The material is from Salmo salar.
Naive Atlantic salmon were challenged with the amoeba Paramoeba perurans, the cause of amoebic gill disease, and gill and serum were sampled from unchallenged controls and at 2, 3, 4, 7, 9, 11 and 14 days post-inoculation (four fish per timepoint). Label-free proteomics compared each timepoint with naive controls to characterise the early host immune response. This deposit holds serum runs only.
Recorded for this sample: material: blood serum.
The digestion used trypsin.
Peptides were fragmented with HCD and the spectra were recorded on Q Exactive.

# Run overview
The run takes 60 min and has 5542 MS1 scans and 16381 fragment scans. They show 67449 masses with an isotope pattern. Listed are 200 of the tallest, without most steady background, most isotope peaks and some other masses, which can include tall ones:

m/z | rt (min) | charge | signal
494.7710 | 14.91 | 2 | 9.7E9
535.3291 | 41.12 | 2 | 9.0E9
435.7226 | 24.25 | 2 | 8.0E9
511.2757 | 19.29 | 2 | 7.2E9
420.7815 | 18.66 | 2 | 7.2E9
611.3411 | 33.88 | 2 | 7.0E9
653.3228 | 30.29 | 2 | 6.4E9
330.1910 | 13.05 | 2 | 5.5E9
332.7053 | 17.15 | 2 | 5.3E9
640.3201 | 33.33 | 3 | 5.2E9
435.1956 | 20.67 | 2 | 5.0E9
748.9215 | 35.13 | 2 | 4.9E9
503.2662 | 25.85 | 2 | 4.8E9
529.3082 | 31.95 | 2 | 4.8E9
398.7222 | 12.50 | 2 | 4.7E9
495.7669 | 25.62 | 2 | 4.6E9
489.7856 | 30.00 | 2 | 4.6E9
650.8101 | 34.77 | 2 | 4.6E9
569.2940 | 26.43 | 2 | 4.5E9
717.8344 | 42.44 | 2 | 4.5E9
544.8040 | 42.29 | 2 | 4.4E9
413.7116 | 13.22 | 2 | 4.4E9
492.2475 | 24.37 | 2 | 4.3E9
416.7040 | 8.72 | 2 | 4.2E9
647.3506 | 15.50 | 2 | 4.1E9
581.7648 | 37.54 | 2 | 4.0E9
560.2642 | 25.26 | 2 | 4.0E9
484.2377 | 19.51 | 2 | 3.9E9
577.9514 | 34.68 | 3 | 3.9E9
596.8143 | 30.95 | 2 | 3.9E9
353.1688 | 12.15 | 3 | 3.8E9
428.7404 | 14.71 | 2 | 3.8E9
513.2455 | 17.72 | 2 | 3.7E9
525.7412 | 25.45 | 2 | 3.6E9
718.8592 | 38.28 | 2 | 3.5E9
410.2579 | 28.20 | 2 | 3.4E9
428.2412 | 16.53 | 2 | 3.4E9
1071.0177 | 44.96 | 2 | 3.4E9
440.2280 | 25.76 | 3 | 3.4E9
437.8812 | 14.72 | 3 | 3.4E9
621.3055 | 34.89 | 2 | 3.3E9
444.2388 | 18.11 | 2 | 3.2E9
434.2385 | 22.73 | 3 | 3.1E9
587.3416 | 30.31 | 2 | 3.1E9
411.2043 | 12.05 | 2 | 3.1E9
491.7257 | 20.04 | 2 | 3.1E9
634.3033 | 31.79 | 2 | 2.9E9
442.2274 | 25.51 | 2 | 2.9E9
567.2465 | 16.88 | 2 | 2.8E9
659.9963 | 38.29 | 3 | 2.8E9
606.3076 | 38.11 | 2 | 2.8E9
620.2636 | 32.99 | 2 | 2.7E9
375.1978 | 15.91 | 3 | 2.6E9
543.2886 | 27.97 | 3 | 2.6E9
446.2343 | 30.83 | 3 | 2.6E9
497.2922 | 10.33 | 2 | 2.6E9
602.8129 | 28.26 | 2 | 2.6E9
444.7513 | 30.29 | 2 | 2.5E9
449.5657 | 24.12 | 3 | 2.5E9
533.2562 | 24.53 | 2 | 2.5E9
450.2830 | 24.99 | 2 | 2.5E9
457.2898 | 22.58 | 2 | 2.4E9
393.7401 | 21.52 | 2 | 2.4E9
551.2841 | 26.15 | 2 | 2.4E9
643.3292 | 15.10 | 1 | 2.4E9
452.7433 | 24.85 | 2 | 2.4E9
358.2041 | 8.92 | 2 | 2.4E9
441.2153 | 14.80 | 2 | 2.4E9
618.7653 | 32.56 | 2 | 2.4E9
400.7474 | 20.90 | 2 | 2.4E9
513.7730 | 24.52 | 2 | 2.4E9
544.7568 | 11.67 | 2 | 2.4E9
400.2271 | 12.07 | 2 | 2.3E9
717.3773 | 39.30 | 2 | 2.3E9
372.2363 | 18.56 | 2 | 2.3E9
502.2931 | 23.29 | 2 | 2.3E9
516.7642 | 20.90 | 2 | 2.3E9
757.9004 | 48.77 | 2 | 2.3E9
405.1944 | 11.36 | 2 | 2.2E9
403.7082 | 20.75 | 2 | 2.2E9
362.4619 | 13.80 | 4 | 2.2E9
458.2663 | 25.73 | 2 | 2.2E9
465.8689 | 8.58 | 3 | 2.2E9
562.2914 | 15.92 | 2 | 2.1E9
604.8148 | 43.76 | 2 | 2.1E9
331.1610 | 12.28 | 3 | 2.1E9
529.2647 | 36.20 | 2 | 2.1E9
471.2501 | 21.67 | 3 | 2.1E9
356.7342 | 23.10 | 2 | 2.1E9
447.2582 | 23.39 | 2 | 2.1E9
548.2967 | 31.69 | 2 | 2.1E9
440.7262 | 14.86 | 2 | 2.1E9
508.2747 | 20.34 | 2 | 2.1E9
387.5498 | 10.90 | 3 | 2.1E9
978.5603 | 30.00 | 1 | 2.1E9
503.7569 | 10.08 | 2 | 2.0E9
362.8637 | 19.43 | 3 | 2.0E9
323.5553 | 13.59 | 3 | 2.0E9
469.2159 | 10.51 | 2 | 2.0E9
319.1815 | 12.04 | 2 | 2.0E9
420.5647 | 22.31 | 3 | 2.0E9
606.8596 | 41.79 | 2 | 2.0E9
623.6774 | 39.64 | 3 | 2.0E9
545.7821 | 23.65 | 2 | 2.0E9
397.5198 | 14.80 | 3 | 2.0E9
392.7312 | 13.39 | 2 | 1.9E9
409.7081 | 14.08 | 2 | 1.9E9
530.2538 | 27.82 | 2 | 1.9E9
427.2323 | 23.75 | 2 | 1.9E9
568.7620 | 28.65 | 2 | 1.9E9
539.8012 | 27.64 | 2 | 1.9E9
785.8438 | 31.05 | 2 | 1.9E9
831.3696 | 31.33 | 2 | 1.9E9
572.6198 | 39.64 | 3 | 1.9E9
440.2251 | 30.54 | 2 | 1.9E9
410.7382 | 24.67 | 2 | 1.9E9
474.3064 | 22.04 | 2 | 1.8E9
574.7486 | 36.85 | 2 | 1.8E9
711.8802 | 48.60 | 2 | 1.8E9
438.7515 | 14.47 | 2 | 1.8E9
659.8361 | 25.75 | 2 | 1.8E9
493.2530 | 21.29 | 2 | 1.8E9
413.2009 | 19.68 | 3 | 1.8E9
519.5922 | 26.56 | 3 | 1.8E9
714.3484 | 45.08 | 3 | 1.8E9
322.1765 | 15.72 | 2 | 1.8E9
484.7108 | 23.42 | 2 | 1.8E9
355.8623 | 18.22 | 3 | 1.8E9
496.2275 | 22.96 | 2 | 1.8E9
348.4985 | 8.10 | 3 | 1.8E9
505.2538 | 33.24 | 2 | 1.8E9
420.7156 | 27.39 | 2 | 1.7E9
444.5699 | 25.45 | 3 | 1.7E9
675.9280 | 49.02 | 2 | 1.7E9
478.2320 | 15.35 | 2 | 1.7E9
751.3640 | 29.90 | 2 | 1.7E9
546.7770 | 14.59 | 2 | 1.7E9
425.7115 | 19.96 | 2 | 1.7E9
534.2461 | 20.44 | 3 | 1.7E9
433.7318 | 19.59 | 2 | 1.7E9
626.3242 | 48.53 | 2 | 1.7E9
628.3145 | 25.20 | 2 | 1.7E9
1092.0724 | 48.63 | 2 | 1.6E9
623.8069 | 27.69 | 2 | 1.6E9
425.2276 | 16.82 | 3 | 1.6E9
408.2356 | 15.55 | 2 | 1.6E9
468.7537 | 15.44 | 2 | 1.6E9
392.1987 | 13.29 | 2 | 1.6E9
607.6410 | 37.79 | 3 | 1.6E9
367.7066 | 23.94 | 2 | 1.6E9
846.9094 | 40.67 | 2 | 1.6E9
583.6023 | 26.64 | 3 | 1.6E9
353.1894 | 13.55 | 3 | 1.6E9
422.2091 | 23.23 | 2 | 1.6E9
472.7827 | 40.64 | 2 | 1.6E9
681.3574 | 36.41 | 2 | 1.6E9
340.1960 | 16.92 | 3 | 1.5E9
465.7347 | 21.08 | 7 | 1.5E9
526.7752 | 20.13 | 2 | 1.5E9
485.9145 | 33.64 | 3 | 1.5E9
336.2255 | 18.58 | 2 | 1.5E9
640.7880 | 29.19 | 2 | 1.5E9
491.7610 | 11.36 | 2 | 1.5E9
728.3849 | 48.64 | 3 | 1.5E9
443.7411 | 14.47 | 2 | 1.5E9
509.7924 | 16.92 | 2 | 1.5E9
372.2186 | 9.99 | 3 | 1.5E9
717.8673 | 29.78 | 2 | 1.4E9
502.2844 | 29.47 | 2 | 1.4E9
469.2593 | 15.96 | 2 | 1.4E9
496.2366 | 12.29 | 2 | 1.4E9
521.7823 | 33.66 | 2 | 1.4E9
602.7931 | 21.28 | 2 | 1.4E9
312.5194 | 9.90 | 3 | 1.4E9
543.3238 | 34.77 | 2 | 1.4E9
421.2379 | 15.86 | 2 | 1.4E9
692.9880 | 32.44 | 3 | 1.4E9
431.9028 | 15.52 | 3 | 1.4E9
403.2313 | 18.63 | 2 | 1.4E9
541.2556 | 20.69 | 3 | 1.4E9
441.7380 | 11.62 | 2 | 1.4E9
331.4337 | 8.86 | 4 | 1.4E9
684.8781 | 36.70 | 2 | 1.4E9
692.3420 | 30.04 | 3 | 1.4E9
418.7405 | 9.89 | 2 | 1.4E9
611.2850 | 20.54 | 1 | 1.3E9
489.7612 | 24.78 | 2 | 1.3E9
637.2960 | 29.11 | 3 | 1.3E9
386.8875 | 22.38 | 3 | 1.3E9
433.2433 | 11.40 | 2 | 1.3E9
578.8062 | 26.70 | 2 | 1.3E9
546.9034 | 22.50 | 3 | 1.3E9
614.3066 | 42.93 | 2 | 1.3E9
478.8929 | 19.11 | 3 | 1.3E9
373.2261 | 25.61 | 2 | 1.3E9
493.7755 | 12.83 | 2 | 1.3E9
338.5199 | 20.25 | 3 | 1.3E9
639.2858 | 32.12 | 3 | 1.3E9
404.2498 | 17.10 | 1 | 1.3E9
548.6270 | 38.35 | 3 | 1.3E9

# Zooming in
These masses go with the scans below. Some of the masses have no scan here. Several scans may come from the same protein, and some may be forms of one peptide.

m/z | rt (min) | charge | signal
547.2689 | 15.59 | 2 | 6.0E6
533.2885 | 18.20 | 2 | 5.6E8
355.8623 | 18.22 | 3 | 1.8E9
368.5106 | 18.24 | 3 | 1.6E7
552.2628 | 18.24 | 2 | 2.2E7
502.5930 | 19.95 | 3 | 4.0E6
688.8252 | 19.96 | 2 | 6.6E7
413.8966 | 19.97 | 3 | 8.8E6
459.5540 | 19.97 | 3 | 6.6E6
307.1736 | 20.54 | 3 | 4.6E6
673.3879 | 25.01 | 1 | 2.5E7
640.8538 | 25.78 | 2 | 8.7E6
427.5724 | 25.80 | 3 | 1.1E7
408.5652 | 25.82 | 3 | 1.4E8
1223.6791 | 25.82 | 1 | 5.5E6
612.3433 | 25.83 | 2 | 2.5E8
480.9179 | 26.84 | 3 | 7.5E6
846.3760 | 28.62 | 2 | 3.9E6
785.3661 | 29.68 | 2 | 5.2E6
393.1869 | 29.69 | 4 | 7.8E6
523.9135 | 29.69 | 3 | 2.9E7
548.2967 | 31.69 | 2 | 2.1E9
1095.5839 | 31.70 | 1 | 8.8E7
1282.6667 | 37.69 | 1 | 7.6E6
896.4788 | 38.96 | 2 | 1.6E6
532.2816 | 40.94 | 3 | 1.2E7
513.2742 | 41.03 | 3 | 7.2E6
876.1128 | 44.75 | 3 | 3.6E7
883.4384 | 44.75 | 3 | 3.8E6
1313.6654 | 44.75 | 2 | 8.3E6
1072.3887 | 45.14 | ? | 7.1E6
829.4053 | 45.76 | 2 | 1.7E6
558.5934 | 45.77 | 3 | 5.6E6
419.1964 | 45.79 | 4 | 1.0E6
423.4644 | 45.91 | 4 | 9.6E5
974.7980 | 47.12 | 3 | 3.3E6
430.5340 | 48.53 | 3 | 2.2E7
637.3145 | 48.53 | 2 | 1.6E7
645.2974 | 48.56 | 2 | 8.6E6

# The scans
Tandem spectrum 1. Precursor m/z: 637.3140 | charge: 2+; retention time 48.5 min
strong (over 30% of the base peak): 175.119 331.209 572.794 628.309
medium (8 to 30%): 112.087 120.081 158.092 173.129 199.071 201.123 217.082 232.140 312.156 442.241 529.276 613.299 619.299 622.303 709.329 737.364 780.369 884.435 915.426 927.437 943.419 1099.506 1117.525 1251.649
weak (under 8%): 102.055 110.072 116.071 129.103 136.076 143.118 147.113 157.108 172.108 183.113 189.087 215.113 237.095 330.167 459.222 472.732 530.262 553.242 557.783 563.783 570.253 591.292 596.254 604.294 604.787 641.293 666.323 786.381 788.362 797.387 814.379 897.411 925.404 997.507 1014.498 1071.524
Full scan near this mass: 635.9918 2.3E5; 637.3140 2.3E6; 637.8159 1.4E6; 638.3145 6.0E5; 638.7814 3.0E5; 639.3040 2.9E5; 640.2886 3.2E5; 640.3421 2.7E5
Annotation: -
Matches: no confident match

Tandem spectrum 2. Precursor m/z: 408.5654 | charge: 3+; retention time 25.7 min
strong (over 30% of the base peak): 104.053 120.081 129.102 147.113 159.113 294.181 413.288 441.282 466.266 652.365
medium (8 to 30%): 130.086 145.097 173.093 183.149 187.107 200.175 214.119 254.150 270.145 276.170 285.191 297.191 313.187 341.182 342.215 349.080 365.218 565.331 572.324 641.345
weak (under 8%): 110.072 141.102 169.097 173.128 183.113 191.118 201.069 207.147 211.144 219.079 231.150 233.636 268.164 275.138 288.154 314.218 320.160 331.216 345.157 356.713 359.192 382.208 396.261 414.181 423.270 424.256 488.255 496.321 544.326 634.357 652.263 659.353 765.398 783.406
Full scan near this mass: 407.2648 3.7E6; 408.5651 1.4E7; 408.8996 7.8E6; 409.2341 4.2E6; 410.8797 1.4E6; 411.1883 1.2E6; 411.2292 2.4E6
Annotation: y1+ at 147.113, y2+ at 294.181, y3+ at 365.218, y3++ at 183.113, y4+ at 466.266, y4++ at 233.636, y5+ at 565.331, y6+ at 652.365, y7+ at 783.406, b3+ at 285.191, b4+ at 342.215, b5+ at 441.282, b6+ at 572.324, b7+ at 659.353, y1-H2O+ at 129.102, y1-NH3+ at 130.086, y2-H2O+ at 276.170, y6-H2O+ at 634.357, y7-H2O+ at 765.398, b2-NH3+ at 211.144, b3-NH3+ at 268.164, b5-H2O+ at 423.270, b5-NH3+ at 424.256, b7-H2O+ at 641.345, a2+ at 200.175, a4+ at 314.218, a5+ at 413.288, a6+ at 544.326, int. TA-CO at 145.097, int. SV-CO at 159.113, int. SV-H2O at 169.097, int. TA at 173.093, int. SV at 187.107, int. MS-H2O at 201.069, int. VGG at 214.119, int. MS at 219.079, int. SVT-H2O at 270.145, int. SVT at 288.154, int. VGGV at 313.187, int. TAF at 320.160, int. GGVM at 345.157, int. SVTA at 359.192, Imm-M at 104.053, Imm-F at 120.081
Matches:
1. KVGGVMSVTAFK (99%)
From: Alpha-2-HS-glycoprotein 2 (ahsg2, A0A1S3R078)

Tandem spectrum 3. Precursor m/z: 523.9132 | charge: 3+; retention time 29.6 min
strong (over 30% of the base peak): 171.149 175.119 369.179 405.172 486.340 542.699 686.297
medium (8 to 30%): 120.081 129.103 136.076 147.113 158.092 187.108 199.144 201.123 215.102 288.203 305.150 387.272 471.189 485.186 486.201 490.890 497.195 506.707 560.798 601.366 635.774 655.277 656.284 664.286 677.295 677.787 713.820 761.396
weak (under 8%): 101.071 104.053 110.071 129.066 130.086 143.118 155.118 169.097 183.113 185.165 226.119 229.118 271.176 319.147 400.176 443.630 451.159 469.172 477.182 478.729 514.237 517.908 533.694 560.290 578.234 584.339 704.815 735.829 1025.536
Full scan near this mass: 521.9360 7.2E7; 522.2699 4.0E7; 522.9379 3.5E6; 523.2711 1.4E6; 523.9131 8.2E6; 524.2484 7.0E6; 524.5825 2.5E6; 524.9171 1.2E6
Annotation: y1+ at 175.119, y2+ at 288.203, y3+ at 387.272, y4+ at 486.340, y5+ at 601.366, y6+ at 761.396, y11++ at 635.774, y12++ at 686.297, y13++ at 735.829, y13+++ at 490.890, b2+ at 199.144, y1-NH3+ at 158.092, y2-NH3+ at 271.176, y5-NH3+ at 584.339, y12-H2O++ at 677.295, y12-NH3++ at 677.787, a2+ at 171.149, precursor-H2O+++ at 517.908, int. VT-H2O at 183.113, int. DV-CO at 187.108, int. VT at 201.123, int. DV at 215.102
Matches:
1. VVTAVEGDC[+57.0215]DVVLR and a calcium ion in place of two protons (+37.947 Da), position not fixed by the fragments (90%)
From: Alpha-2-HS-glycoprotein 2 (ahsg2, A0A1S3R078)

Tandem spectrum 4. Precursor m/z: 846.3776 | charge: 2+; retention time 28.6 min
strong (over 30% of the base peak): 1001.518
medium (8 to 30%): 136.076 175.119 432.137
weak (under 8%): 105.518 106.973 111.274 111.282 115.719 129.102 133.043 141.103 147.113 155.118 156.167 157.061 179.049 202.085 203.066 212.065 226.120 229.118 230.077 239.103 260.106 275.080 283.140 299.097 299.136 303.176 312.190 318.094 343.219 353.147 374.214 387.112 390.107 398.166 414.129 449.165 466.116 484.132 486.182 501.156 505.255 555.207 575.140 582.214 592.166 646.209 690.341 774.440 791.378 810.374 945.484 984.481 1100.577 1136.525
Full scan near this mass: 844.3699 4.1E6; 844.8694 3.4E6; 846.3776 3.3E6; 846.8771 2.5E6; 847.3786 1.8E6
Annotation: y1+ at 175.119, y2+ at 303.176, y3+ at 374.214, y4+ at 505.255, y6+ at 690.341, y7+ at 791.378, y9+ at 1001.518, y10+ at 1100.577, b2+ at 203.066, b3+ at 318.094, b4+ at 432.137, b5+ at 592.166, b4-H2O+ at 414.129, b5-NH3+ at 575.140, int. DN at 230.077, int. C[+57.0215]V at 260.106, int. NC[+57.0215] at 275.080, int. PLT at 312.190, int. DNC[+57.0215] at 390.107, Imm-C(cam) at 133.043
Matches:
1. SDDNC[+57.0215]VPLTNAMAQR (99%)
From: Alpha-2-HS-glycoprotein 2 (ahsg2, A0A1S3R078)

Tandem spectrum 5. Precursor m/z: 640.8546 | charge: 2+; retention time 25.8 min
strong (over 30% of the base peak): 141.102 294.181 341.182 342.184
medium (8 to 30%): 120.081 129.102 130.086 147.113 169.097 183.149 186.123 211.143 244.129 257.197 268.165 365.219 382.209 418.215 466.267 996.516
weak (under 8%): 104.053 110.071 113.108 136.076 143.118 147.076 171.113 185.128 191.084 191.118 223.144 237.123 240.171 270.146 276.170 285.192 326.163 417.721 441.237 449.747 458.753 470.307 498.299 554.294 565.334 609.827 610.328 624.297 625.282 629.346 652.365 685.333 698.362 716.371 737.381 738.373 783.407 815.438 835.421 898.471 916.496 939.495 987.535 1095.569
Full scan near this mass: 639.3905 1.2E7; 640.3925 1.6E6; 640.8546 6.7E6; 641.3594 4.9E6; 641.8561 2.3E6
Relative to scan 2, this peptide measures about 57.02 Da heavier. Shared peaks include scan 2's y1+, y2+, y3+, y4+, y5+, y6+ and y7+. Moved by the same mass: scan 2's b5+ to 498.299, b6+ to 629.346, b7+ to 716.371.
Annotation: y1+ at 147.113, y2+ at 294.181, y3+ at 365.219, y4+ at 466.267, y5+ at 565.334, y6+ at 652.365, y7+ at 783.407, y9+ at 939.495, y10+ at 996.516, y11+ at 1095.569, b2+ at 285.192, b5+ at 498.299, b6+ at 629.346, b7+ at 716.371, b8+ at 815.438, b9+ at 916.496, b9++ at 458.753, b10+ at 987.535, y1-H2O+ at 129.102, y1-NH3+ at 130.086, y2-H2O+ at 276.170, b2-NH3+ at 268.165, b4-NH3+ at 382.209, b7-H2O+ at 698.362, b9-H2O+ at 898.471, b9-H2O++ at 449.747, a2+ at 257.197, a5+ at 470.307, Imm-M at 104.053, Imm-F at 120.081
Matches:
1. K[+57.0215]VGGVMSVTAFK (80%)
2. [+57.0215]-KVGGVMSVTAFK (10%)
Positional isomers that this scan does not fully resolve.
From: Alpha-2-HS-glycoprotein 2 (ahsg2, A0A1S3R078)

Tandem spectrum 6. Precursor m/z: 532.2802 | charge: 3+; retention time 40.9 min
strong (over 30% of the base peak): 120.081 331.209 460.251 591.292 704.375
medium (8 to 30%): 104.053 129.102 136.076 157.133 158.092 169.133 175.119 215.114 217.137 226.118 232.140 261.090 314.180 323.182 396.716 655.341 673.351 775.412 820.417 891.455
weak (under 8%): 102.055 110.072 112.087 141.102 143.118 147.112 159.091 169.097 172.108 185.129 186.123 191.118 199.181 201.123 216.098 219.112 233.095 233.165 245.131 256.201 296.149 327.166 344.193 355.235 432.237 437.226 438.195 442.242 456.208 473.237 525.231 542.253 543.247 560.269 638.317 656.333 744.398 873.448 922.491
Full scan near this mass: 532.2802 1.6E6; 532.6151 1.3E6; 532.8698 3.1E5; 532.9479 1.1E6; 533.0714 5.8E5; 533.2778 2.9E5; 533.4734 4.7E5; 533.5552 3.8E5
Annotation: y1+ at 175.119, y2+ at 232.140, y3+ at 331.209, y4+ at 460.251, y5+ at 591.292, y5++ at 296.149, y6+ at 704.375, y7+ at 775.412, b2+ at 216.098, b3+ at 344.193, b4+ at 473.237, b5+ at 560.269, b6+ at 673.351, b7+ at 820.417, b8+ at 891.455, y1-NH3+ at 158.092, y2-NH3+ at 215.114, y3-NH3+ at 314.180, y4-H2O+ at 442.242, b3-NH3+ at 327.166, b4-NH3+ at 456.208, b5-H2O+ at 542.253, b6-H2O+ at 655.341, b8-H2O+ at 873.448, b8-H2O++ at 437.226, int. AI-CO at 157.133, int. AI at 185.129, int. GK at 186.123, int. FA-CO at 191.118, int. SL at 201.123, int. IM-CO at 217.137, int. FA at 219.112, int. ME-CO at 233.095, int. IM at 245.131, int. ME at 261.090, Imm-E at 102.055, Imm-M at 104.053, Imm-R-NH3 at 112.087, Imm-F at 120.081
Matches:
1. [+57.0215]-TGKESLFAIMEVGR (50%)
2. TGK[+57.0215]ESLFAIMEVGR (25%)
Positional isomers that this scan does not fully resolve.
From: Alpha-2-HS-glycoprotein 2 (ahsg2, A0A1S3R078), if the peptide is right

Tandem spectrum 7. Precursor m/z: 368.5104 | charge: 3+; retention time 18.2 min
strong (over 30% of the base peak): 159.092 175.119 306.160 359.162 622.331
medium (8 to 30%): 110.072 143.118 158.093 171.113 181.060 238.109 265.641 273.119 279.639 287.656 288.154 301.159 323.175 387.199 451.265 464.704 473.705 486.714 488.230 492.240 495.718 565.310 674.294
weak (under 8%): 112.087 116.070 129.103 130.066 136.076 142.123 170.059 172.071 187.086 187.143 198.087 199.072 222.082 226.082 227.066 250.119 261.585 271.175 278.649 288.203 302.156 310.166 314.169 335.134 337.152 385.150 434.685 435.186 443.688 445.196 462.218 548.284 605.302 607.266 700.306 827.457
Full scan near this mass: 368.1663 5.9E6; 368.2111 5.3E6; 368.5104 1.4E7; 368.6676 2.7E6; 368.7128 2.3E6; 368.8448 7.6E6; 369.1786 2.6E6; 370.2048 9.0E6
Annotation: y1+ at 175.119, y3+ at 387.199, y7++ at 445.196, y8++ at 495.718, b6++ at 359.162, y1-NH3+ at 158.093, y2-NH3+ at 273.119, y4-H2O++ at 261.585, y8-H2O++ at 486.714, a2+ at 187.143, int. TVLH at 451.265, Imm-H at 110.072, Imm-R-NH3 at 112.087
Matches:
1. LTVLHDPDR, carrying a calcium ion in place of two protons (+37.947 Da) at an undetermined site (90%)
From: Alpha-2-HS-glycoprotein 2 (ahsg2, A0A1S3R078)

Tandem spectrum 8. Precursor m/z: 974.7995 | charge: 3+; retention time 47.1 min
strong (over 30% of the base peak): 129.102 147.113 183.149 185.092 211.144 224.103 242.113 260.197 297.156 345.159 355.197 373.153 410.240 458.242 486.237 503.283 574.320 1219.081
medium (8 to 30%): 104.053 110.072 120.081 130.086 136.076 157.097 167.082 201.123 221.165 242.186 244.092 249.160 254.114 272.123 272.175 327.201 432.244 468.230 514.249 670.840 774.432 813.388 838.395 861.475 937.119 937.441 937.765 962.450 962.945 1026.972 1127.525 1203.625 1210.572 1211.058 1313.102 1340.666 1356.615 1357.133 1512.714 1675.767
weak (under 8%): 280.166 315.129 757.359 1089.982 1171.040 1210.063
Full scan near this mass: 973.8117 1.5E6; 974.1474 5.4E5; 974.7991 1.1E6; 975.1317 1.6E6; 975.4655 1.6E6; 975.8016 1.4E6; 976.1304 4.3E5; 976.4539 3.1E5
Annotation: y1+ at 147.113, y2+ at 260.197, y4+ at 432.244, y5+ at 503.283, y6+ at 574.320, y8+ at 774.432, y9+ at 861.475, y12+ at 1203.625, y13+ at 1340.666, y13++ at 670.840, y15+ at 1512.714, y16+ at 1675.767, y16++ at 838.395, y18++ at 962.450, y19++ at 1026.972, y23++ at 1219.081, y25++ at 1313.102, y26++ at 1356.615, b2+ at 211.144, b4+ at 355.197, b5+ at 486.237, b8+ at 757.359, b23++ at 1210.572, y1-H2O+ at 129.102, y1-NH3+ at 130.086, y2-H2O+ at 242.186, y23-H2O++ at 1210.063, b3-H2O+ at 280.166, b5-H2O+ at 468.230, a2+ at 183.149, a4+ at 327.201, a5+ at 458.242, int. PS-CO at 157.097, int. PS-H2O at 167.082, int. PS at 185.092, int. SL at 201.123, int. PSG-H2O at 224.103, int. PSG at 242.113, int. AGD at 244.092, int. PSS-H2O at 254.114, int. PSS at 272.123, int. AAGD at 315.129, int. PSGM at 373.153, int. PSSLE at 514.249, Imm-M at 104.053, Imm-H at 110.072, Imm-F at 120.081, Imm-Y at 136.076, y18++ iso1 at 962.945
Matches:
1. LPSGMPSSLETFYGDHNDISSIAAGDLK (99%)
From: Lumican (lum, A0A1S3N0Y4)

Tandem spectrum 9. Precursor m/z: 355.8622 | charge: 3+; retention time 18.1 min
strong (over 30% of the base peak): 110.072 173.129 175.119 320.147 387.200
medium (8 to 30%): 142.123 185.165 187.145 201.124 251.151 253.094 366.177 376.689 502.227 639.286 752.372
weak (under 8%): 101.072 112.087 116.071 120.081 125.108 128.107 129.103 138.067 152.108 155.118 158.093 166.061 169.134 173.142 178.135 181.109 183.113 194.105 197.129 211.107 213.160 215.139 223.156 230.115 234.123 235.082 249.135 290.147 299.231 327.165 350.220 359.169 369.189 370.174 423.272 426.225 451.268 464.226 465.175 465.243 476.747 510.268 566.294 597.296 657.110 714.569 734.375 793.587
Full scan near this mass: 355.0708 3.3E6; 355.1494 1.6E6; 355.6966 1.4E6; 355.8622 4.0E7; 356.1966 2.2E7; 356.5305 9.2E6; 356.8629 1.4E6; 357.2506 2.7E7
Relative to scan 7, this peptide measures about 37.94 Da lighter. Shared peaks include that scan's y1+ and y3+. Moved by the same mass, divided by the ion's charge: scan 7's y7++ to 426.225, y8++ to 476.747.
Annotation: y1+ at 175.119, y2+ at 290.147, y3+ at 387.200, y3++ at 194.105, y4+ at 502.227, y5+ at 639.286, y5++ at 320.147, y6+ at 752.372, y6++ at 376.689, y7++ at 426.225, y8++ at 476.747, b2+ at 215.139, y1-NH3+ at 158.093, y3-H2O+ at 369.189, y3-NH3+ at 370.174, b2-H2O+ at 197.129, a2+ at 187.145, int. TV-CO at 173.129, int. TV-H2O at 183.113, int. VL-CO at 185.165, int. TV at 201.124, int. VL at 213.160, int. LH-CO at 223.156, int. LH at 251.151, int. HD at 253.094, int. VLH at 350.220, int. LHD at 366.177, int. TVLH at 451.268, int. HDPD at 465.175, Imm-H at 110.072, Imm-R-NH3 at 112.087
Matches:
1. LTVLHDPDR (99%)
From: Alpha-2-HS-glycoprotein 2 (ahsg2, A0A1S3R078)

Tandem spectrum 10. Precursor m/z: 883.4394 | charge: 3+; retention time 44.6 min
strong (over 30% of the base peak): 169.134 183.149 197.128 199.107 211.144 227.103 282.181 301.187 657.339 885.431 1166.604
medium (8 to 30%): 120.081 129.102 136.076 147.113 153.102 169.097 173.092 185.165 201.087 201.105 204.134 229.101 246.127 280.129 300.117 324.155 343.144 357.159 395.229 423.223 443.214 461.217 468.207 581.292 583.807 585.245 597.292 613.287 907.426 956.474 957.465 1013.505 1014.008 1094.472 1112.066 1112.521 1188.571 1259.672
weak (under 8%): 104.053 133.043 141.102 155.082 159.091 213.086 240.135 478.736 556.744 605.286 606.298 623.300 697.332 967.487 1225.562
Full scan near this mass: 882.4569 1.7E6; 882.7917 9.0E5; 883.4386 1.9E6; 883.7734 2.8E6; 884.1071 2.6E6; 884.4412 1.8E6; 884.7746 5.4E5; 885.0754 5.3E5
Annotation: y1+ at 147.113, y2+ at 204.134, y3+ at 301.187, y4+ at 461.217, y6+ at 657.339, y8+ at 885.431, y8++ at 443.214, y9+ at 956.474, y9++ at 478.736, y11+ at 1166.604, y11++ at 583.807, y20++ at 1013.505, b2+ at 201.087, b6+ at 623.300, b12+ at 1225.562, y1-H2O+ at 129.102, b3-H2O+ at 280.129, b6-H2O+ at 605.286, b11-H2O+ at 1094.472, a2+ at 173.092, int. PAI at 282.181, int. PEP at 324.155, int. PVC[+57.0215] at 357.159, int. PEPV at 423.223, Imm-M at 104.053, Imm-C(cam) at 133.043, y20++ iso1 at 1014.008
Matches:
1. EAPEPVPDSPAIVSAPLAPMPVC[+57.0215]PGK with a sodium ion in place of a proton (+21.982 Da); the site is not settled (40%)
From: Alpha-2-HS-glycoprotein 2 (ahsg2, A0A1S3R078), if the peptide is right

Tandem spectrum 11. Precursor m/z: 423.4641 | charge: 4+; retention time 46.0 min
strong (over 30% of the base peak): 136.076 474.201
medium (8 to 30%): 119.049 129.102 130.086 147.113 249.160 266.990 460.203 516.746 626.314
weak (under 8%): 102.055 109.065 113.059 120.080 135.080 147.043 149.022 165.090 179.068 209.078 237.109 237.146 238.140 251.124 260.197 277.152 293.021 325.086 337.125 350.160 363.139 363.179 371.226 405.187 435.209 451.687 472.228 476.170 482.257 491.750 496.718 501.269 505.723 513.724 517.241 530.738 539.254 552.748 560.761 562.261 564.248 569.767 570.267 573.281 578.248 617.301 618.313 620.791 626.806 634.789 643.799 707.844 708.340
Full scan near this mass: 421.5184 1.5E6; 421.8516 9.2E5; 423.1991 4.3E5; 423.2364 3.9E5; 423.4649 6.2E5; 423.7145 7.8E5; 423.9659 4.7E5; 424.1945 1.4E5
Annotation: y1+ at 147.113, y2+ at 260.197, y9++ at 569.767, y10++ at 626.314, y11++ at 707.844, b2+ at 277.152, y1-H2O+ at 129.102, y1-NH3+ at 130.086, y3-H2O+ at 371.226, y9-H2O++ at 560.761, y10-H2O++ at 617.301, a2+ at 249.160, Imm-E at 102.055, Imm-Y at 136.076
Matches:
1. YLYLQNNLIEEIK + a calcium ion in place of two protons (+37.947 Da) (site open) (40%)
From: Lumican (lum, A0A1S3N0Y4), if the peptide is right

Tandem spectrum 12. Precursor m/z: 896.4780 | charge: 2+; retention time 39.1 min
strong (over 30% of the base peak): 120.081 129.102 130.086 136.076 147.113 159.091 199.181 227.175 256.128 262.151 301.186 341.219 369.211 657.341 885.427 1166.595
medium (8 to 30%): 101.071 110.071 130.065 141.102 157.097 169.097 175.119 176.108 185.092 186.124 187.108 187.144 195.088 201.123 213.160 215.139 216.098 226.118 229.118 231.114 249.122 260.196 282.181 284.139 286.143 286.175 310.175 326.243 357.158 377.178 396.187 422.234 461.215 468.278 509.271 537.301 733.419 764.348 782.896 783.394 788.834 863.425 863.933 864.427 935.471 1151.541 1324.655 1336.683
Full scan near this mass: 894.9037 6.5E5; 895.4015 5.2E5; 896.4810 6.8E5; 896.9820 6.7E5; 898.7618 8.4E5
Annotation: y1+ at 147.113, y3+ at 301.186, y4+ at 461.215, y6+ at 657.341, y8+ at 885.427, y11+ at 1166.595, y13+ at 1324.655, b2+ at 185.092, b3+ at 256.128, b4+ at 369.211, b5+ at 468.278, y1-H2O+ at 129.102, y1-NH3+ at 130.086, y2-H2O+ at 186.124, y2-NH3+ at 187.108, b6-H2O+ at 537.301, a2+ at 157.097, a4+ at 341.219, int. PAI at 282.181, int. PVC[+57.0215] at 357.158
Matches:
1. SPAIVSAPLAPMPVC[+57.0215]PGK (99%)
From: Alpha-2-HS-glycoprotein 2 (ahsg2, A0A1S3R078)

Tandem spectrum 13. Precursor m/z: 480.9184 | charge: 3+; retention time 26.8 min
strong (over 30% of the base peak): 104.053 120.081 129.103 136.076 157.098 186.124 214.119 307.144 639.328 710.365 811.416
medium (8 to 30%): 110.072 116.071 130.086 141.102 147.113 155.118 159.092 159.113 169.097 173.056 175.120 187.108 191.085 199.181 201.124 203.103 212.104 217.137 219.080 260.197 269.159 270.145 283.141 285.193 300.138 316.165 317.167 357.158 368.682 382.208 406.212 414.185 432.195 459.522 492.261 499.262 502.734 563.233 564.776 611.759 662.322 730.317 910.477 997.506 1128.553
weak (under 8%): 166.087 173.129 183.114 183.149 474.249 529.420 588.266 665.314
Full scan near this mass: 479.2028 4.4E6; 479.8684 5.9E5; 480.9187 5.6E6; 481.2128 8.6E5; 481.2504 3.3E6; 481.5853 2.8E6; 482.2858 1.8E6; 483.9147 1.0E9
Annotation: y1+ at 147.113, y2+ at 307.144, y3+ at 492.261, y4+ at 639.328, y5+ at 710.365, y6+ at 811.416, y6++ at 406.212, y7+ at 910.477, y8+ at 997.506, y8++ at 499.262, y9+ at 1128.553, y9++ at 564.776, b2+ at 157.098, b3+ at 214.119, y1-NH3+ at 130.086, y3-H2O+ at 474.249, a2+ at 129.103, a3+ at 186.124, int. SV-CO at 159.113, int. SV-H2O at 169.097, int. VT-CO at 173.129, int. VT-H2O at 183.114, int. SV at 187.108, int. MS-CO at 191.085, int. VT at 201.124, int. MS at 219.080, Imm-M at 104.053, Imm-F at 120.081
Matches:
1. VGGVMSVTAFK[+57.0215]C[+57.0215]K (90%)
From: Alpha-2-HS-glycoprotein 2 (ahsg2, A0A1S3R078)

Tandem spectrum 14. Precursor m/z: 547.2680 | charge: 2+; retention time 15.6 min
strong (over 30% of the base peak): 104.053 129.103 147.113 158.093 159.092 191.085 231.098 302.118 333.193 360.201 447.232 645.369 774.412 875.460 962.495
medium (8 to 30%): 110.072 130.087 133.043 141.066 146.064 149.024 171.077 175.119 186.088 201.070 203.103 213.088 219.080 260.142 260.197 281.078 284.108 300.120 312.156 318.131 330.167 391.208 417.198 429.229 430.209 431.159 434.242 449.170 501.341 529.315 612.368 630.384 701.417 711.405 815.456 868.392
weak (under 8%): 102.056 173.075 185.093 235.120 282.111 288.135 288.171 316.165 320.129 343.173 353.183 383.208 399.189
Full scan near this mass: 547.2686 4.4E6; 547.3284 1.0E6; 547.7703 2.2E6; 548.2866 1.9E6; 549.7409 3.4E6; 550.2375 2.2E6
Annotation: y1+ at 175.119, y4+ at 360.201, y5+ at 447.232, y7+ at 645.369, y8+ at 774.412, y9+ at 875.460, y10+ at 962.495, b2+ at 219.080, b3+ at 320.129, b4+ at 449.170, y1-NH3+ at 158.093, y4-NH3+ at 343.173, y5-NH3+ at 430.209, b2-H2O+ at 201.070, b3-H2O+ at 302.118, b4-H2O+ at 431.159, a2+ at 191.085, int. GGA at 186.088, int. TQ[+0.9840]-CO at 203.103, int. TQ[+0.9840]-H2O at 213.088, int. TQ[+0.9840] at 231.098, int. STQ[+0.9840]-H2O at 300.120, int. TQ[+0.9840]V-H2O at 312.156, int. STQ[+0.9840] at 318.131, int. TQ[+0.9840]V at 330.167, int. STQ[+0.9840]V at 417.198, Imm-M at 104.053
Matches:
1. MSTQ[+0.9840]VVSGGAR (99%)
From: Alpha-2-HS-glycoprotein 2 (ahsg2, A0A1S3R078)

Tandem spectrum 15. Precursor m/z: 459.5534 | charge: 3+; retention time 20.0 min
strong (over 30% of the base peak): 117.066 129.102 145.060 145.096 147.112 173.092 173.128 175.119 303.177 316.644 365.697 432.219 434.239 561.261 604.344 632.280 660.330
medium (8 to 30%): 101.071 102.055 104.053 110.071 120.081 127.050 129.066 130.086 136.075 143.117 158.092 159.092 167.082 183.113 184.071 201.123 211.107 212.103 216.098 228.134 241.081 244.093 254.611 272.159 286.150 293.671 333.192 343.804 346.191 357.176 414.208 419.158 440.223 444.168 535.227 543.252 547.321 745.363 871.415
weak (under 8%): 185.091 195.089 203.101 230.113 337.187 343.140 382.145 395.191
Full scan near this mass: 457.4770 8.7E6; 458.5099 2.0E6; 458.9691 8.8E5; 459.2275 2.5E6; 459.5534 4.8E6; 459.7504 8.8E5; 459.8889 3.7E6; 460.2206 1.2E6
Annotation: y1+ at 175.119, y2+ at 303.177, y3+ at 432.219, y4+ at 561.261, y5+ at 660.330, y11++ at 632.280, b2+ at 228.134, b3+ at 357.176, y1-NH3+ at 158.092, y2-NH3+ at 286.150, y3-H2O+ at 414.208, y4-H2O+ at 543.252, b2-NH3+ at 211.107, int. GAT-H2O at 212.103, int. GAT at 230.113, int. ATV at 272.159, Imm-Q at 101.071, Imm-E at 102.055, Imm-M at 104.053
Matches:
1. LNEMGATVEEQR (99%)
From: Heavy metal-binding protein HIP isoform X1 (LOC123743801, A0ABM3F4X4)

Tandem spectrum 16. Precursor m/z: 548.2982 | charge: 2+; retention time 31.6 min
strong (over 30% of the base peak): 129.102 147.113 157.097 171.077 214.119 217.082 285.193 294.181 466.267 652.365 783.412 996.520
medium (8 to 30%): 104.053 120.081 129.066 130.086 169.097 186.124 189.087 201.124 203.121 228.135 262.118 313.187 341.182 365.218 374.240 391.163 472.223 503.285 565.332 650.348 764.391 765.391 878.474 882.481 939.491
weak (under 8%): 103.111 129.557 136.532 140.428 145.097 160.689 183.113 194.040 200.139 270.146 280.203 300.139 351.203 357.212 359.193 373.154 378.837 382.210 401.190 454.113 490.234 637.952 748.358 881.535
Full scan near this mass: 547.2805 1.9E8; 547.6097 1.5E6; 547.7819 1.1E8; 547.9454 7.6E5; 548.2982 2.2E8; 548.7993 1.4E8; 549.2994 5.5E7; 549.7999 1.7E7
Relative to scan 2, the neutral mass is about 128.09 Da lighter. Shared peaks include that scan's y1+, y2+, y3+, y4+, y5+, y6+ and y7+. Shifted by that mass: scan 2's b3+ to 157.097 (b2+ here), b4+ to 214.119 (b3+ here), b5+ to 313.187 (b4+ here).
Annotation: y1+ at 147.113, y2+ at 294.181, y3+ at 365.218, y4+ at 466.267, y5+ at 565.332, y6+ at 652.365, y7+ at 783.412, y8+ at 882.481, y9+ at 939.491, y10+ at 996.520, b2+ at 157.097, b3+ at 214.119, b4+ at 313.187, y1-NH3+ at 130.086, y7-H2O+ at 765.391, a2+ at 129.102, a3+ at 186.124, a4+ at 285.193, int. VT-H2O at 183.113, int. VT at 201.124, int. SVTA at 359.193, Imm-M at 104.053, Imm-F at 120.081
Matches:
1. VGGVMSVTAFK (99%)
From: Alpha-2-HS-glycoprotein 2 (ahsg2, A0A1S3R078)
Another precursor seems to contribute: TDLNFENLK (2+, m/z 547.28): b2+ at 217.082, y3+ at 374.240, y4+ at 503.285, y5+ at 650.348, y6+ at 764.391

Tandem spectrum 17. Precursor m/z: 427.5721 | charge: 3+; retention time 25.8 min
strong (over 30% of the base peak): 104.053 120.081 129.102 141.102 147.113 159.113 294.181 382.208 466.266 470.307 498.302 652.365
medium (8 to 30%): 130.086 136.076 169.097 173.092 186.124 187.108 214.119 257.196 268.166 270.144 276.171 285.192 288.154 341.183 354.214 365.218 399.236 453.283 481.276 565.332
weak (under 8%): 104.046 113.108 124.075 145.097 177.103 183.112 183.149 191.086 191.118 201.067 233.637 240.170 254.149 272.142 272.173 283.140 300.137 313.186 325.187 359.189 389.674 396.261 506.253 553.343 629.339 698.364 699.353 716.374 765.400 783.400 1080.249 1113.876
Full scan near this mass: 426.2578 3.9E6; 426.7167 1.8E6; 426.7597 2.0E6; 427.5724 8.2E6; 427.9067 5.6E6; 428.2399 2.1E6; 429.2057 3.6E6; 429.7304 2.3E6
Annotation: y1+ at 147.113, y2+ at 294.181, y3+ at 365.218, y3++ at 183.112, y4+ at 466.266, y4++ at 233.637, y5+ at 565.332, y6+ at 652.365, y7+ at 783.400, b1+ at 186.124, b2+ at 285.192, b4+ at 399.236, b5+ at 498.302, b6+ at 629.339, b7+ at 716.374, y1-H2O+ at 129.102, y1-NH3+ at 130.086, y2-H2O+ at 276.171, y7-H2O+ at 765.400, b2-NH3+ at 268.166, b3-NH3+ at 325.187, b4-NH3+ at 382.208, b4-H2O++ at 191.118, b5-NH3+ at 481.276, b7-H2O+ at 698.364, b7-NH3+ at 699.353, a2+ at 257.196, a5+ at 470.307, int. TA-CO at 145.097, int. SV-CO at 159.113, int. SV-H2O at 169.097, int. TA at 173.092, int. SV at 187.108, int. VGG at 214.119, int. SVT-H2O at 270.144, int. SVT at 288.154, int. VGGV at 313.186, int. SVTA at 359.189, Imm-M at 104.053, Imm-F at 120.081
Matches:
1. [+57.0215]-KVGGVMSVTAFK (45%)
2. K[+57.0215]VGGVMSVTAFK (40%)
Positional isomers that this scan does not fully resolve.
From: Alpha-2-HS-glycoprotein 2 (ahsg2, A0A1S3R078)

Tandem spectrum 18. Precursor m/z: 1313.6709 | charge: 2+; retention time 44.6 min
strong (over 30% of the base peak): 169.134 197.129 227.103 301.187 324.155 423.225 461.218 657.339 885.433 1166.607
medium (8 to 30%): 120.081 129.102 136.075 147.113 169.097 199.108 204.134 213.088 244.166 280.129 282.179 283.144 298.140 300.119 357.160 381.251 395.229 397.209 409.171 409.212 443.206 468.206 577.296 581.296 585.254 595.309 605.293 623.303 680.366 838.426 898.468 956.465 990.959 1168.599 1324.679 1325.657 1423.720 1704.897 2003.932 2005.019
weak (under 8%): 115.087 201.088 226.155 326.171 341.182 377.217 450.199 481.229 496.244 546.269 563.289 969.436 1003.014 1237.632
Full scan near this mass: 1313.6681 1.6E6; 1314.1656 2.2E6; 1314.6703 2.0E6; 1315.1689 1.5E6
Compared with scan 12, the neutral mass is about 834.39 Da heavier. Shared peaks include that scan's y1+, y3+, y4+, y6+, y8+, y11+ and y13+.
Annotation: y1+ at 147.113, y2+ at 204.134, y3+ at 301.187, y4+ at 461.218, y6+ at 657.339, y8+ at 885.433, y9+ at 956.465, y11+ at 1166.607, y12+ at 1237.632, y13+ at 1324.679, b2+ at 201.088, b3+ at 298.140, b6+ at 623.303, y1-H2O+ at 129.102, y4-H2O+ at 443.206, b3-H2O+ at 280.129, b4-H2O+ at 409.171, b6-H2O+ at 605.293, a6+ at 595.309, int. PAI at 282.179, int. PDS at 300.119, int. PEP at 324.155, int. EPV at 326.171, int. PVC[+57.0215] at 357.160, int. PAIV at 381.251, int. PEPV at 423.225, int. PDSPA at 468.206, int. PDSPAI at 581.296, int. PMPVC[+57.0215] at 585.254
Matches:
1. EAPEPVPDSPAIVSAPLAPMPVC[+57.0215]PGK (99%)
From: Alpha-2-HS-glycoprotein 2 (ahsg2, A0A1S3R078)

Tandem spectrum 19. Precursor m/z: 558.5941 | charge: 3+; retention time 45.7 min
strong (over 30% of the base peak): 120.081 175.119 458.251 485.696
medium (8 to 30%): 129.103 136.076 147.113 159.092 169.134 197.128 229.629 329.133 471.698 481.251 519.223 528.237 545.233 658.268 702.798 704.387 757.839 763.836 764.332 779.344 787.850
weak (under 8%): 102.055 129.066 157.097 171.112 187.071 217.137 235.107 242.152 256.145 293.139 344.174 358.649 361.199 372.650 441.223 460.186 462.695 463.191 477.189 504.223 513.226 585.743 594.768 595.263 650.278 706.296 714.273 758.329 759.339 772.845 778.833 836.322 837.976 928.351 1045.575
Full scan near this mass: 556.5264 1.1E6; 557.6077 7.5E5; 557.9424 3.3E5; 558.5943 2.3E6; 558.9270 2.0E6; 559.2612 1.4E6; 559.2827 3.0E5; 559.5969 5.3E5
Annotation: y1+ at 175.119, y2+ at 361.199, y3+ at 458.251, y3++ at 229.629, y5+ at 704.387, y9++ at 585.743, y11++ at 702.798, y12++ at 759.339, y13++ at 787.850, b2+ at 157.097, y2-NH3+ at 344.174, y3-NH3+ at 441.223, y10-H2O++ at 658.268, y13-NH3++ at 779.344, a2+ at 129.103, int. VP-CO at 169.134, int. GL at 171.112, int. VP at 197.128, int. AY at 235.107, Imm-E at 102.055, Imm-F at 120.081, Imm-Y at 136.076, Imm-W at 159.092
Matches:
1. VGLAYDSPEFVPWR, carrying a potassium ion in place of a proton (+37.956 Da) at an undetermined site (90%)
From: Lipocalin-15 (lcn15, A0A1S3PHD4)

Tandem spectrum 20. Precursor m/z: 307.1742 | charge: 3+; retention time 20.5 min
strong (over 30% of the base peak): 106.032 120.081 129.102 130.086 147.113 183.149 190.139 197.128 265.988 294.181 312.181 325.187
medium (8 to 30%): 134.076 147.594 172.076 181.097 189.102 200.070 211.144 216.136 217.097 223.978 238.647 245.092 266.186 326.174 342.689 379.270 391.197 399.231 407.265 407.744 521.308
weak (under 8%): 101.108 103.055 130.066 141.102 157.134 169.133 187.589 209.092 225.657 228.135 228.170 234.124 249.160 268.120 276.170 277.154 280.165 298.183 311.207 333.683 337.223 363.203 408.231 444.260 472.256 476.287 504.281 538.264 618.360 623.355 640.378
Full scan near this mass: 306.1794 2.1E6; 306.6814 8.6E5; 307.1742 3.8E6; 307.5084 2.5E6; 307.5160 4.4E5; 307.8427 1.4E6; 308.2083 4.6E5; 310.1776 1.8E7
Annotation: y1+ at 147.113, y2+ at 294.181, y2++ at 147.594, y3+ at 407.265, y4+ at 521.308, y5++ at 325.187, y1-H2O+ at 129.102, y1-NH3+ at 130.086, y2-H2O+ at 276.170, y2-NH3+ at 277.154, y4-NH3+ at 504.281, Imm-K at 101.108, Imm-F at 120.081
Matches:
1. NRQNLFK (65%)
2. GNLNNLFK (25%)
The fragments do not clearly separate these candidates.
From: Ryanodine receptor 3 isoform X1 (LOC106610839, A0ABM3F7Y0), if the peptide is right

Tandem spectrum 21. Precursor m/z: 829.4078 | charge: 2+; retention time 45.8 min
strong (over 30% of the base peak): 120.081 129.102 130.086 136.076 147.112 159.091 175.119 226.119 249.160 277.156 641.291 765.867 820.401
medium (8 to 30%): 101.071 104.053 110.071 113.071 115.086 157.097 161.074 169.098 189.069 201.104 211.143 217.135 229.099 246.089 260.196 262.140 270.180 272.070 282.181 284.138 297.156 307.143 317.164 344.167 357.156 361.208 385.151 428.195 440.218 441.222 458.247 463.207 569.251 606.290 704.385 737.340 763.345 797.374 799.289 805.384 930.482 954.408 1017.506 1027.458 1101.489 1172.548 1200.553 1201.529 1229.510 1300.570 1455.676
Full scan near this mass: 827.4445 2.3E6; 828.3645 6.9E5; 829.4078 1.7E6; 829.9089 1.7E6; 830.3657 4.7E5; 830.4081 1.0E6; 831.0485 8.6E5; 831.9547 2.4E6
Compared with scan 19, the neutral mass is about 15.96 Da lighter. The peaks in common include that scan's b2+, y1+, y3+ and y5+.
Annotation: y1+ at 175.119, y3+ at 458.247, y5+ at 704.385, y7+ at 930.482, y8+ at 1017.506, b2+ at 157.097, b3+ at 270.180, b6+ at 641.291, b9+ at 954.408, b10+ at 1101.489, b11+ at 1200.553, y2-NH3+ at 344.167, y3-NH3+ at 441.222, y9-NH3++ at 569.251, y10-NH3+ at 1300.570, a2+ at 129.102, precursor-H2O++ at 820.401, int. PW at 284.138, Imm-F at 120.081, Imm-Y at 136.076, Imm-W at 159.091
Matches:
1. VGLAYDSPEFVPWR, carrying a sodium ion in place of a proton (+21.982 Da) at an undetermined site (90%)
From: Lipocalin-15 (lcn15, A0A1S3PHD4)

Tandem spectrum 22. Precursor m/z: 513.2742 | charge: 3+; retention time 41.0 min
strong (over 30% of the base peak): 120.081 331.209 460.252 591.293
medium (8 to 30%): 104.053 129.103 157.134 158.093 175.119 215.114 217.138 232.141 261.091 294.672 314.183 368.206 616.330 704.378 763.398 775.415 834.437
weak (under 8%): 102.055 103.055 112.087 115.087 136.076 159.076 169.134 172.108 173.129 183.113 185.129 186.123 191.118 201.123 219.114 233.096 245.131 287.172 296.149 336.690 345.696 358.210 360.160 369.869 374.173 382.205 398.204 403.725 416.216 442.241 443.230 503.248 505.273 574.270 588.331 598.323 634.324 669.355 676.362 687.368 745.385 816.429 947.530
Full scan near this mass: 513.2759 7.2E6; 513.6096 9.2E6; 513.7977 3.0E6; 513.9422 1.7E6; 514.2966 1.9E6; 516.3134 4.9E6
Annotation: y1+ at 175.119, y2+ at 232.141, y3+ at 331.209, y4+ at 460.252, y5+ at 591.293, y5++ at 296.149, y6+ at 704.378, y7+ at 775.415, b2+ at 159.076, b3+ at 287.172, b4+ at 416.216, b5+ at 503.248, b6+ at 616.330, b7+ at 763.398, b7++ at 382.205, b8+ at 834.437, b9+ at 947.530, y1-NH3+ at 158.093, y2-NH3+ at 215.114, y3-NH3+ at 314.183, y4-H2O+ at 442.241, y4-NH3+ at 443.230, y5-NH3+ at 574.270, b4-H2O+ at 398.204, b6-H2O+ at 598.323, b7-H2O+ at 745.385, b8-H2O+ at 816.429, int. AI-CO at 157.134, int. SL-CO at 173.129, int. SL-H2O at 183.113, int. AI at 185.129, int. GK at 186.123, int. FA-CO at 191.118, int. SL at 201.123, int. IM-CO at 217.138, int. FA at 219.114, int. ME-CO at 233.096, int. IM at 245.131, int. ME at 261.091, int. MEV at 360.160, int. IME at 374.173, Imm-E at 102.055, Imm-M at 104.053, Imm-R-NH3 at 112.087, Imm-F at 120.081
Matches:
1. TGKESLFAIMEVGR (99%)
From: Alpha-2-HS-glycoprotein 2 (ahsg2, A0A1S3R078)

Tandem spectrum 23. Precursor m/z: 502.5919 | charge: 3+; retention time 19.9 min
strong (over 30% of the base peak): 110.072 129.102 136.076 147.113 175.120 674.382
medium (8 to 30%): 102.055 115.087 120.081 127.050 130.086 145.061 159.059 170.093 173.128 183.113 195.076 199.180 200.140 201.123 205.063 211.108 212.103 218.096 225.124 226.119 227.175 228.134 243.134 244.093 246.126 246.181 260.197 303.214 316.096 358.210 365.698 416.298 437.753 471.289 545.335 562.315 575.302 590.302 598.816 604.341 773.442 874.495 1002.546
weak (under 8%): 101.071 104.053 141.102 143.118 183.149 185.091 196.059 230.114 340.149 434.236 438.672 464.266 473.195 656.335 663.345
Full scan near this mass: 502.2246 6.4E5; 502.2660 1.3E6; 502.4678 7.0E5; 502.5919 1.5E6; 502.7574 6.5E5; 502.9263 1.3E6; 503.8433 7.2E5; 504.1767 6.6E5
Annotation: y1+ at 175.120, y2+ at 303.214, y3+ at 416.298, y4+ at 545.335, y5+ at 674.382, y6+ at 773.442, y7+ at 874.495, y7++ at 437.753, y9+ at 1002.546, y10++ at 575.302, b2+ at 228.134, y8-H2O++ at 464.266, b2-NH3+ at 211.108, b3-NH3+ at 340.149, a2+ at 200.140, int. GAT-H2O at 212.103, int. GAT at 230.114, Imm-E at 102.055, Imm-M at 104.053
Matches:
1. LNEM[+15.9949]GATVEELKR (99%)
From: Heavy metal-binding protein HIP isoform X1 (LOC123743801, A0ABM3F4X4)

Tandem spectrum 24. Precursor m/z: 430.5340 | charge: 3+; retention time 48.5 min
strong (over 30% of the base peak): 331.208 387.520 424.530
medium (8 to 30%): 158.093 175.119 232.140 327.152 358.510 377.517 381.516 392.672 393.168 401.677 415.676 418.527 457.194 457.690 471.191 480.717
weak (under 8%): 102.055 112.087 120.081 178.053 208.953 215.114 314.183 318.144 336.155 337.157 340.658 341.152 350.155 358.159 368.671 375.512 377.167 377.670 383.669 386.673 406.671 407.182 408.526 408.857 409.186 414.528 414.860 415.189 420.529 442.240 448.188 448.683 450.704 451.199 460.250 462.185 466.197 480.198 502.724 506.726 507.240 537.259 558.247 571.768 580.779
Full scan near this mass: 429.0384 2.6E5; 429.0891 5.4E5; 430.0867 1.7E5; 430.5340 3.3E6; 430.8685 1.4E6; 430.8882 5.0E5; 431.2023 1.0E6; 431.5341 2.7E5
Against scan 22, the neutral mass is about 248.22 Da lighter. Shared peaks include that scan's y1+, y2+ and y3+.
Annotation: y1+ at 175.119, y2+ at 232.140, y3+ at 331.208, y7++ at 407.182, y8++ at 480.717, y9++ at 537.259, y9+++ at 358.510, y10++ at 580.779, y10+++ at 387.520, y1-NH3+ at 158.093, y2-NH3+ at 215.114, y3-NH3+ at 314.183, y10-H2O++ at 571.768, a1+ at 102.055, precursor-H2O+++ at 424.530, Imm-R-NH3 at 112.087, Imm-F at 120.081
Matches:
1. ESLFAIMEVGR with a calcium ion in place of two protons (+37.947 Da) (unlocalised) (90%)
From: Alpha-2-HS-glycoprotein 2 (ahsg2, A0A1S3R078)

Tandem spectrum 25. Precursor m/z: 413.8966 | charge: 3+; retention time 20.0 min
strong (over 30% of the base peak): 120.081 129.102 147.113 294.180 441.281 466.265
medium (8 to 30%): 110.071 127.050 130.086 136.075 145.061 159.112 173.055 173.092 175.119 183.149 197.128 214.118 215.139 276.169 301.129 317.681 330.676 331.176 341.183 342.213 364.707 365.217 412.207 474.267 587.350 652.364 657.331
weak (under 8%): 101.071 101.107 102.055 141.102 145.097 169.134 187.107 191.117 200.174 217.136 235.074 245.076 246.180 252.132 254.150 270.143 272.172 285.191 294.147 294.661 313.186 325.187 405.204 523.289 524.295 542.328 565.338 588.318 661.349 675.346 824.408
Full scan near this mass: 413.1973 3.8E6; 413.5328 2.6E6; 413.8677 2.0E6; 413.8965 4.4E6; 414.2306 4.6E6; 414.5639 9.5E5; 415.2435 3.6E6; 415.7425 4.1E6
Relative to scan 2, the neutral mass is about 15.99 Da heavier. Recurring here: that scan's b4+, b5+, y1+, y2+, y3+, y4+, y5+ and y6+. Moved by the same mass: that scan's b6+ to 588.318, b7+ to 675.346.
Annotation: y1+ at 147.113, y2+ at 294.180, y3+ at 365.217, y4+ at 466.265, y5+ at 565.338, y6+ at 652.364, b3+ at 285.191, b4+ at 342.213, b5+ at 441.281, b6+ at 588.318, b6++ at 294.661, b7+ at 675.346, y1-H2O+ at 129.102, y1-NH3+ at 130.086, y2-H2O+ at 276.169, y6-H2O++ at 317.681, b4-NH3+ at 325.187, b7-H2O+ at 657.331, a1+ at 101.107, a2+ at 200.174, int. TA-CO at 145.097, int. SV-CO at 159.112, int. TA at 173.092, int. SV at 187.107, int. VGG at 214.118, int. M[+15.9949]S at 235.074, int. VGGV at 313.186, Imm-F at 120.081
Matches:
1. KVGGVM[+15.9949]SVTAFK (99%)
From: Alpha-2-HS-glycoprotein 2 (ahsg2, A0A1S3R078)

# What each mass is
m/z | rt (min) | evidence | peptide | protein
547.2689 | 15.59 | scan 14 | MSTQ[+0.9840]VVSGGAR | ahsg2
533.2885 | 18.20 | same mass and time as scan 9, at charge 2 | LTVLHDPDR | ahsg2
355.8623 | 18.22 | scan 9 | LTVLHDPDR | ahsg2
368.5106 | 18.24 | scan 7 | LTVLHDPDR plus a calcium ion in place of two protons (+37.947 Da), site not determined | ahsg2
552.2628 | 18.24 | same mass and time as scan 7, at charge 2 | LTVLHDPDR with a calcium ion in place of two protons (+37.947 Da) (unlocalised) | ahsg2
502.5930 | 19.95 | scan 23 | LNEM[+15.9949]GATVEELKR | Heavy metal-binding protein HIP isoform X1 (A0ABM3F4X4)
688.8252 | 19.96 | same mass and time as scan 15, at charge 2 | LNEMGATVEEQR | Heavy metal-binding protein HIP isoform X1 (A0ABM3F4X4)
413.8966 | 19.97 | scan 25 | KVGGVM[+15.9949]SVTAFK | ahsg2
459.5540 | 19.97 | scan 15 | LNEMGATVEEQR | Heavy metal-binding protein HIP isoform X1 (A0ABM3F4X4)
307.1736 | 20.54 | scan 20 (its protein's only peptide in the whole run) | NRQNLFK (uncertain) | Ryanodine receptor 3 isoform X1 (A0ABM3F7Y0), if the peptide is right (rests on one peptide)
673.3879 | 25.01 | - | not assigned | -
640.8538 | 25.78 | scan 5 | K[+57.0215]VGGVMSVTAFK (site uncertain) | ahsg2
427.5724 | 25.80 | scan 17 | [+57.0215]-KVGGVMSVTAFK (site uncertain) | ahsg2
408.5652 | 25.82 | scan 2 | KVGGVMSVTAFK | ahsg2
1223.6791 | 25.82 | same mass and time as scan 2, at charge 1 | KVGGVMSVTAFK | ahsg2
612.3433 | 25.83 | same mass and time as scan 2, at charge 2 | KVGGVMSVTAFK | ahsg2
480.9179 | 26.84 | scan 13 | VGGVMSVTAFK[+57.0215]C[+57.0215]K | ahsg2
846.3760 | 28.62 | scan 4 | SDDNC[+57.0215]VPLTNAMAQR | ahsg2
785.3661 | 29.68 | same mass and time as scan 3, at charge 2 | VVTAVEGDC[+57.0215]DVVLR + a calcium ion in place of two protons (+37.947 Da) (site open) | ahsg2
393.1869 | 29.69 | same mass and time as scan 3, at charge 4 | VVTAVEGDC[+57.0215]DVVLR plus a calcium ion in place of two protons (+37.947 Da), site not determined | ahsg2
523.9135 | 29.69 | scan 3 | VVTAVEGDC[+57.0215]DVVLR with a calcium ion in place of two protons (+37.947 Da) (unlocalised) | ahsg2
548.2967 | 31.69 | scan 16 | VGGVMSVTAFK | ahsg2
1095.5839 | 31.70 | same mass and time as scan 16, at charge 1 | VGGVMSVTAFK | ahsg2
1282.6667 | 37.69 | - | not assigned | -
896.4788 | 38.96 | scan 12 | SPAIVSAPLAPMPVC[+57.0215]PGK | ahsg2
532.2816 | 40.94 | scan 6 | [+57.0215]-TGKESLFAIMEVGR (only a guess) | ahsg2, if the peptide is right
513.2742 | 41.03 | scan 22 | TGKESLFAIMEVGR | ahsg2
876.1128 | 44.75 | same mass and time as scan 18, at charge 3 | EAPEPVPDSPAIVSAPLAPMPVC[+57.0215]PGK | ahsg2
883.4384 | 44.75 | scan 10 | EAPEPVPDSPAIVSAPLAPMPVC[+57.0215]PGK and a sodium ion in place of a proton (+21.982 Da), position not fixed by the fragments (only a guess) | ahsg2, if the peptide is right
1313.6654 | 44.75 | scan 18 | EAPEPVPDSPAIVSAPLAPMPVC[+57.0215]PGK | ahsg2
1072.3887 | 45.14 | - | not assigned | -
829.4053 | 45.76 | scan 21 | VGLAYDSPEFVPWR with a sodium ion in place of a proton (+21.982 Da); the site is not settled | lcn15
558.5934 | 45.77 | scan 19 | VGLAYDSPEFVPWR plus a potassium ion in place of a proton (+37.956 Da), site not determined | lcn15
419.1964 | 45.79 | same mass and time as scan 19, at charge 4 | VGLAYDSPEFVPWR, carrying a potassium ion in place of a proton (+37.956 Da) at an undetermined site | lcn15
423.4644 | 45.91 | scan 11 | YLYLQNNLIEEIK with a calcium ion in place of two protons (+37.947 Da); the site is not settled (only a guess) | lum, if the peptide is right
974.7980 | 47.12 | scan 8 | LPSGMPSSLETFYGDHNDISSIAAGDLK | lum
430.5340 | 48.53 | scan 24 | ESLFAIMEVGR plus a calcium ion in place of two protons (+37.947 Da), site not determined | ahsg2
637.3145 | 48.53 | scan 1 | not assigned | -
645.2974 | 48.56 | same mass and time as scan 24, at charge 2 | ESLFAIMEVGR and a calcium ion in place of two protons (+37.947 Da), position not fixed by the fragments | ahsg2

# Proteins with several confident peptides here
- Scans 2, 3, 4, 5, 7, 9, 12, 13, 14, 16, 17, 18, 22, 24 and 25: 11 peptides of Alpha-2-HS-glycoprotein 2 (ahsg2, A0A1S3R078). These scans cover residues 105-132, 170-194, 211-225, 284-292 and 349-374 of its 378 residues. Scans 6 and 10 may belong here too.
- Scans 15 and 23: 2 peptides of Heavy metal-binding protein HIP isoform X1 (LOC123743801, A0ABM3F4X4). These scans cover residues 65-76 and 121-133 of its 268 residues.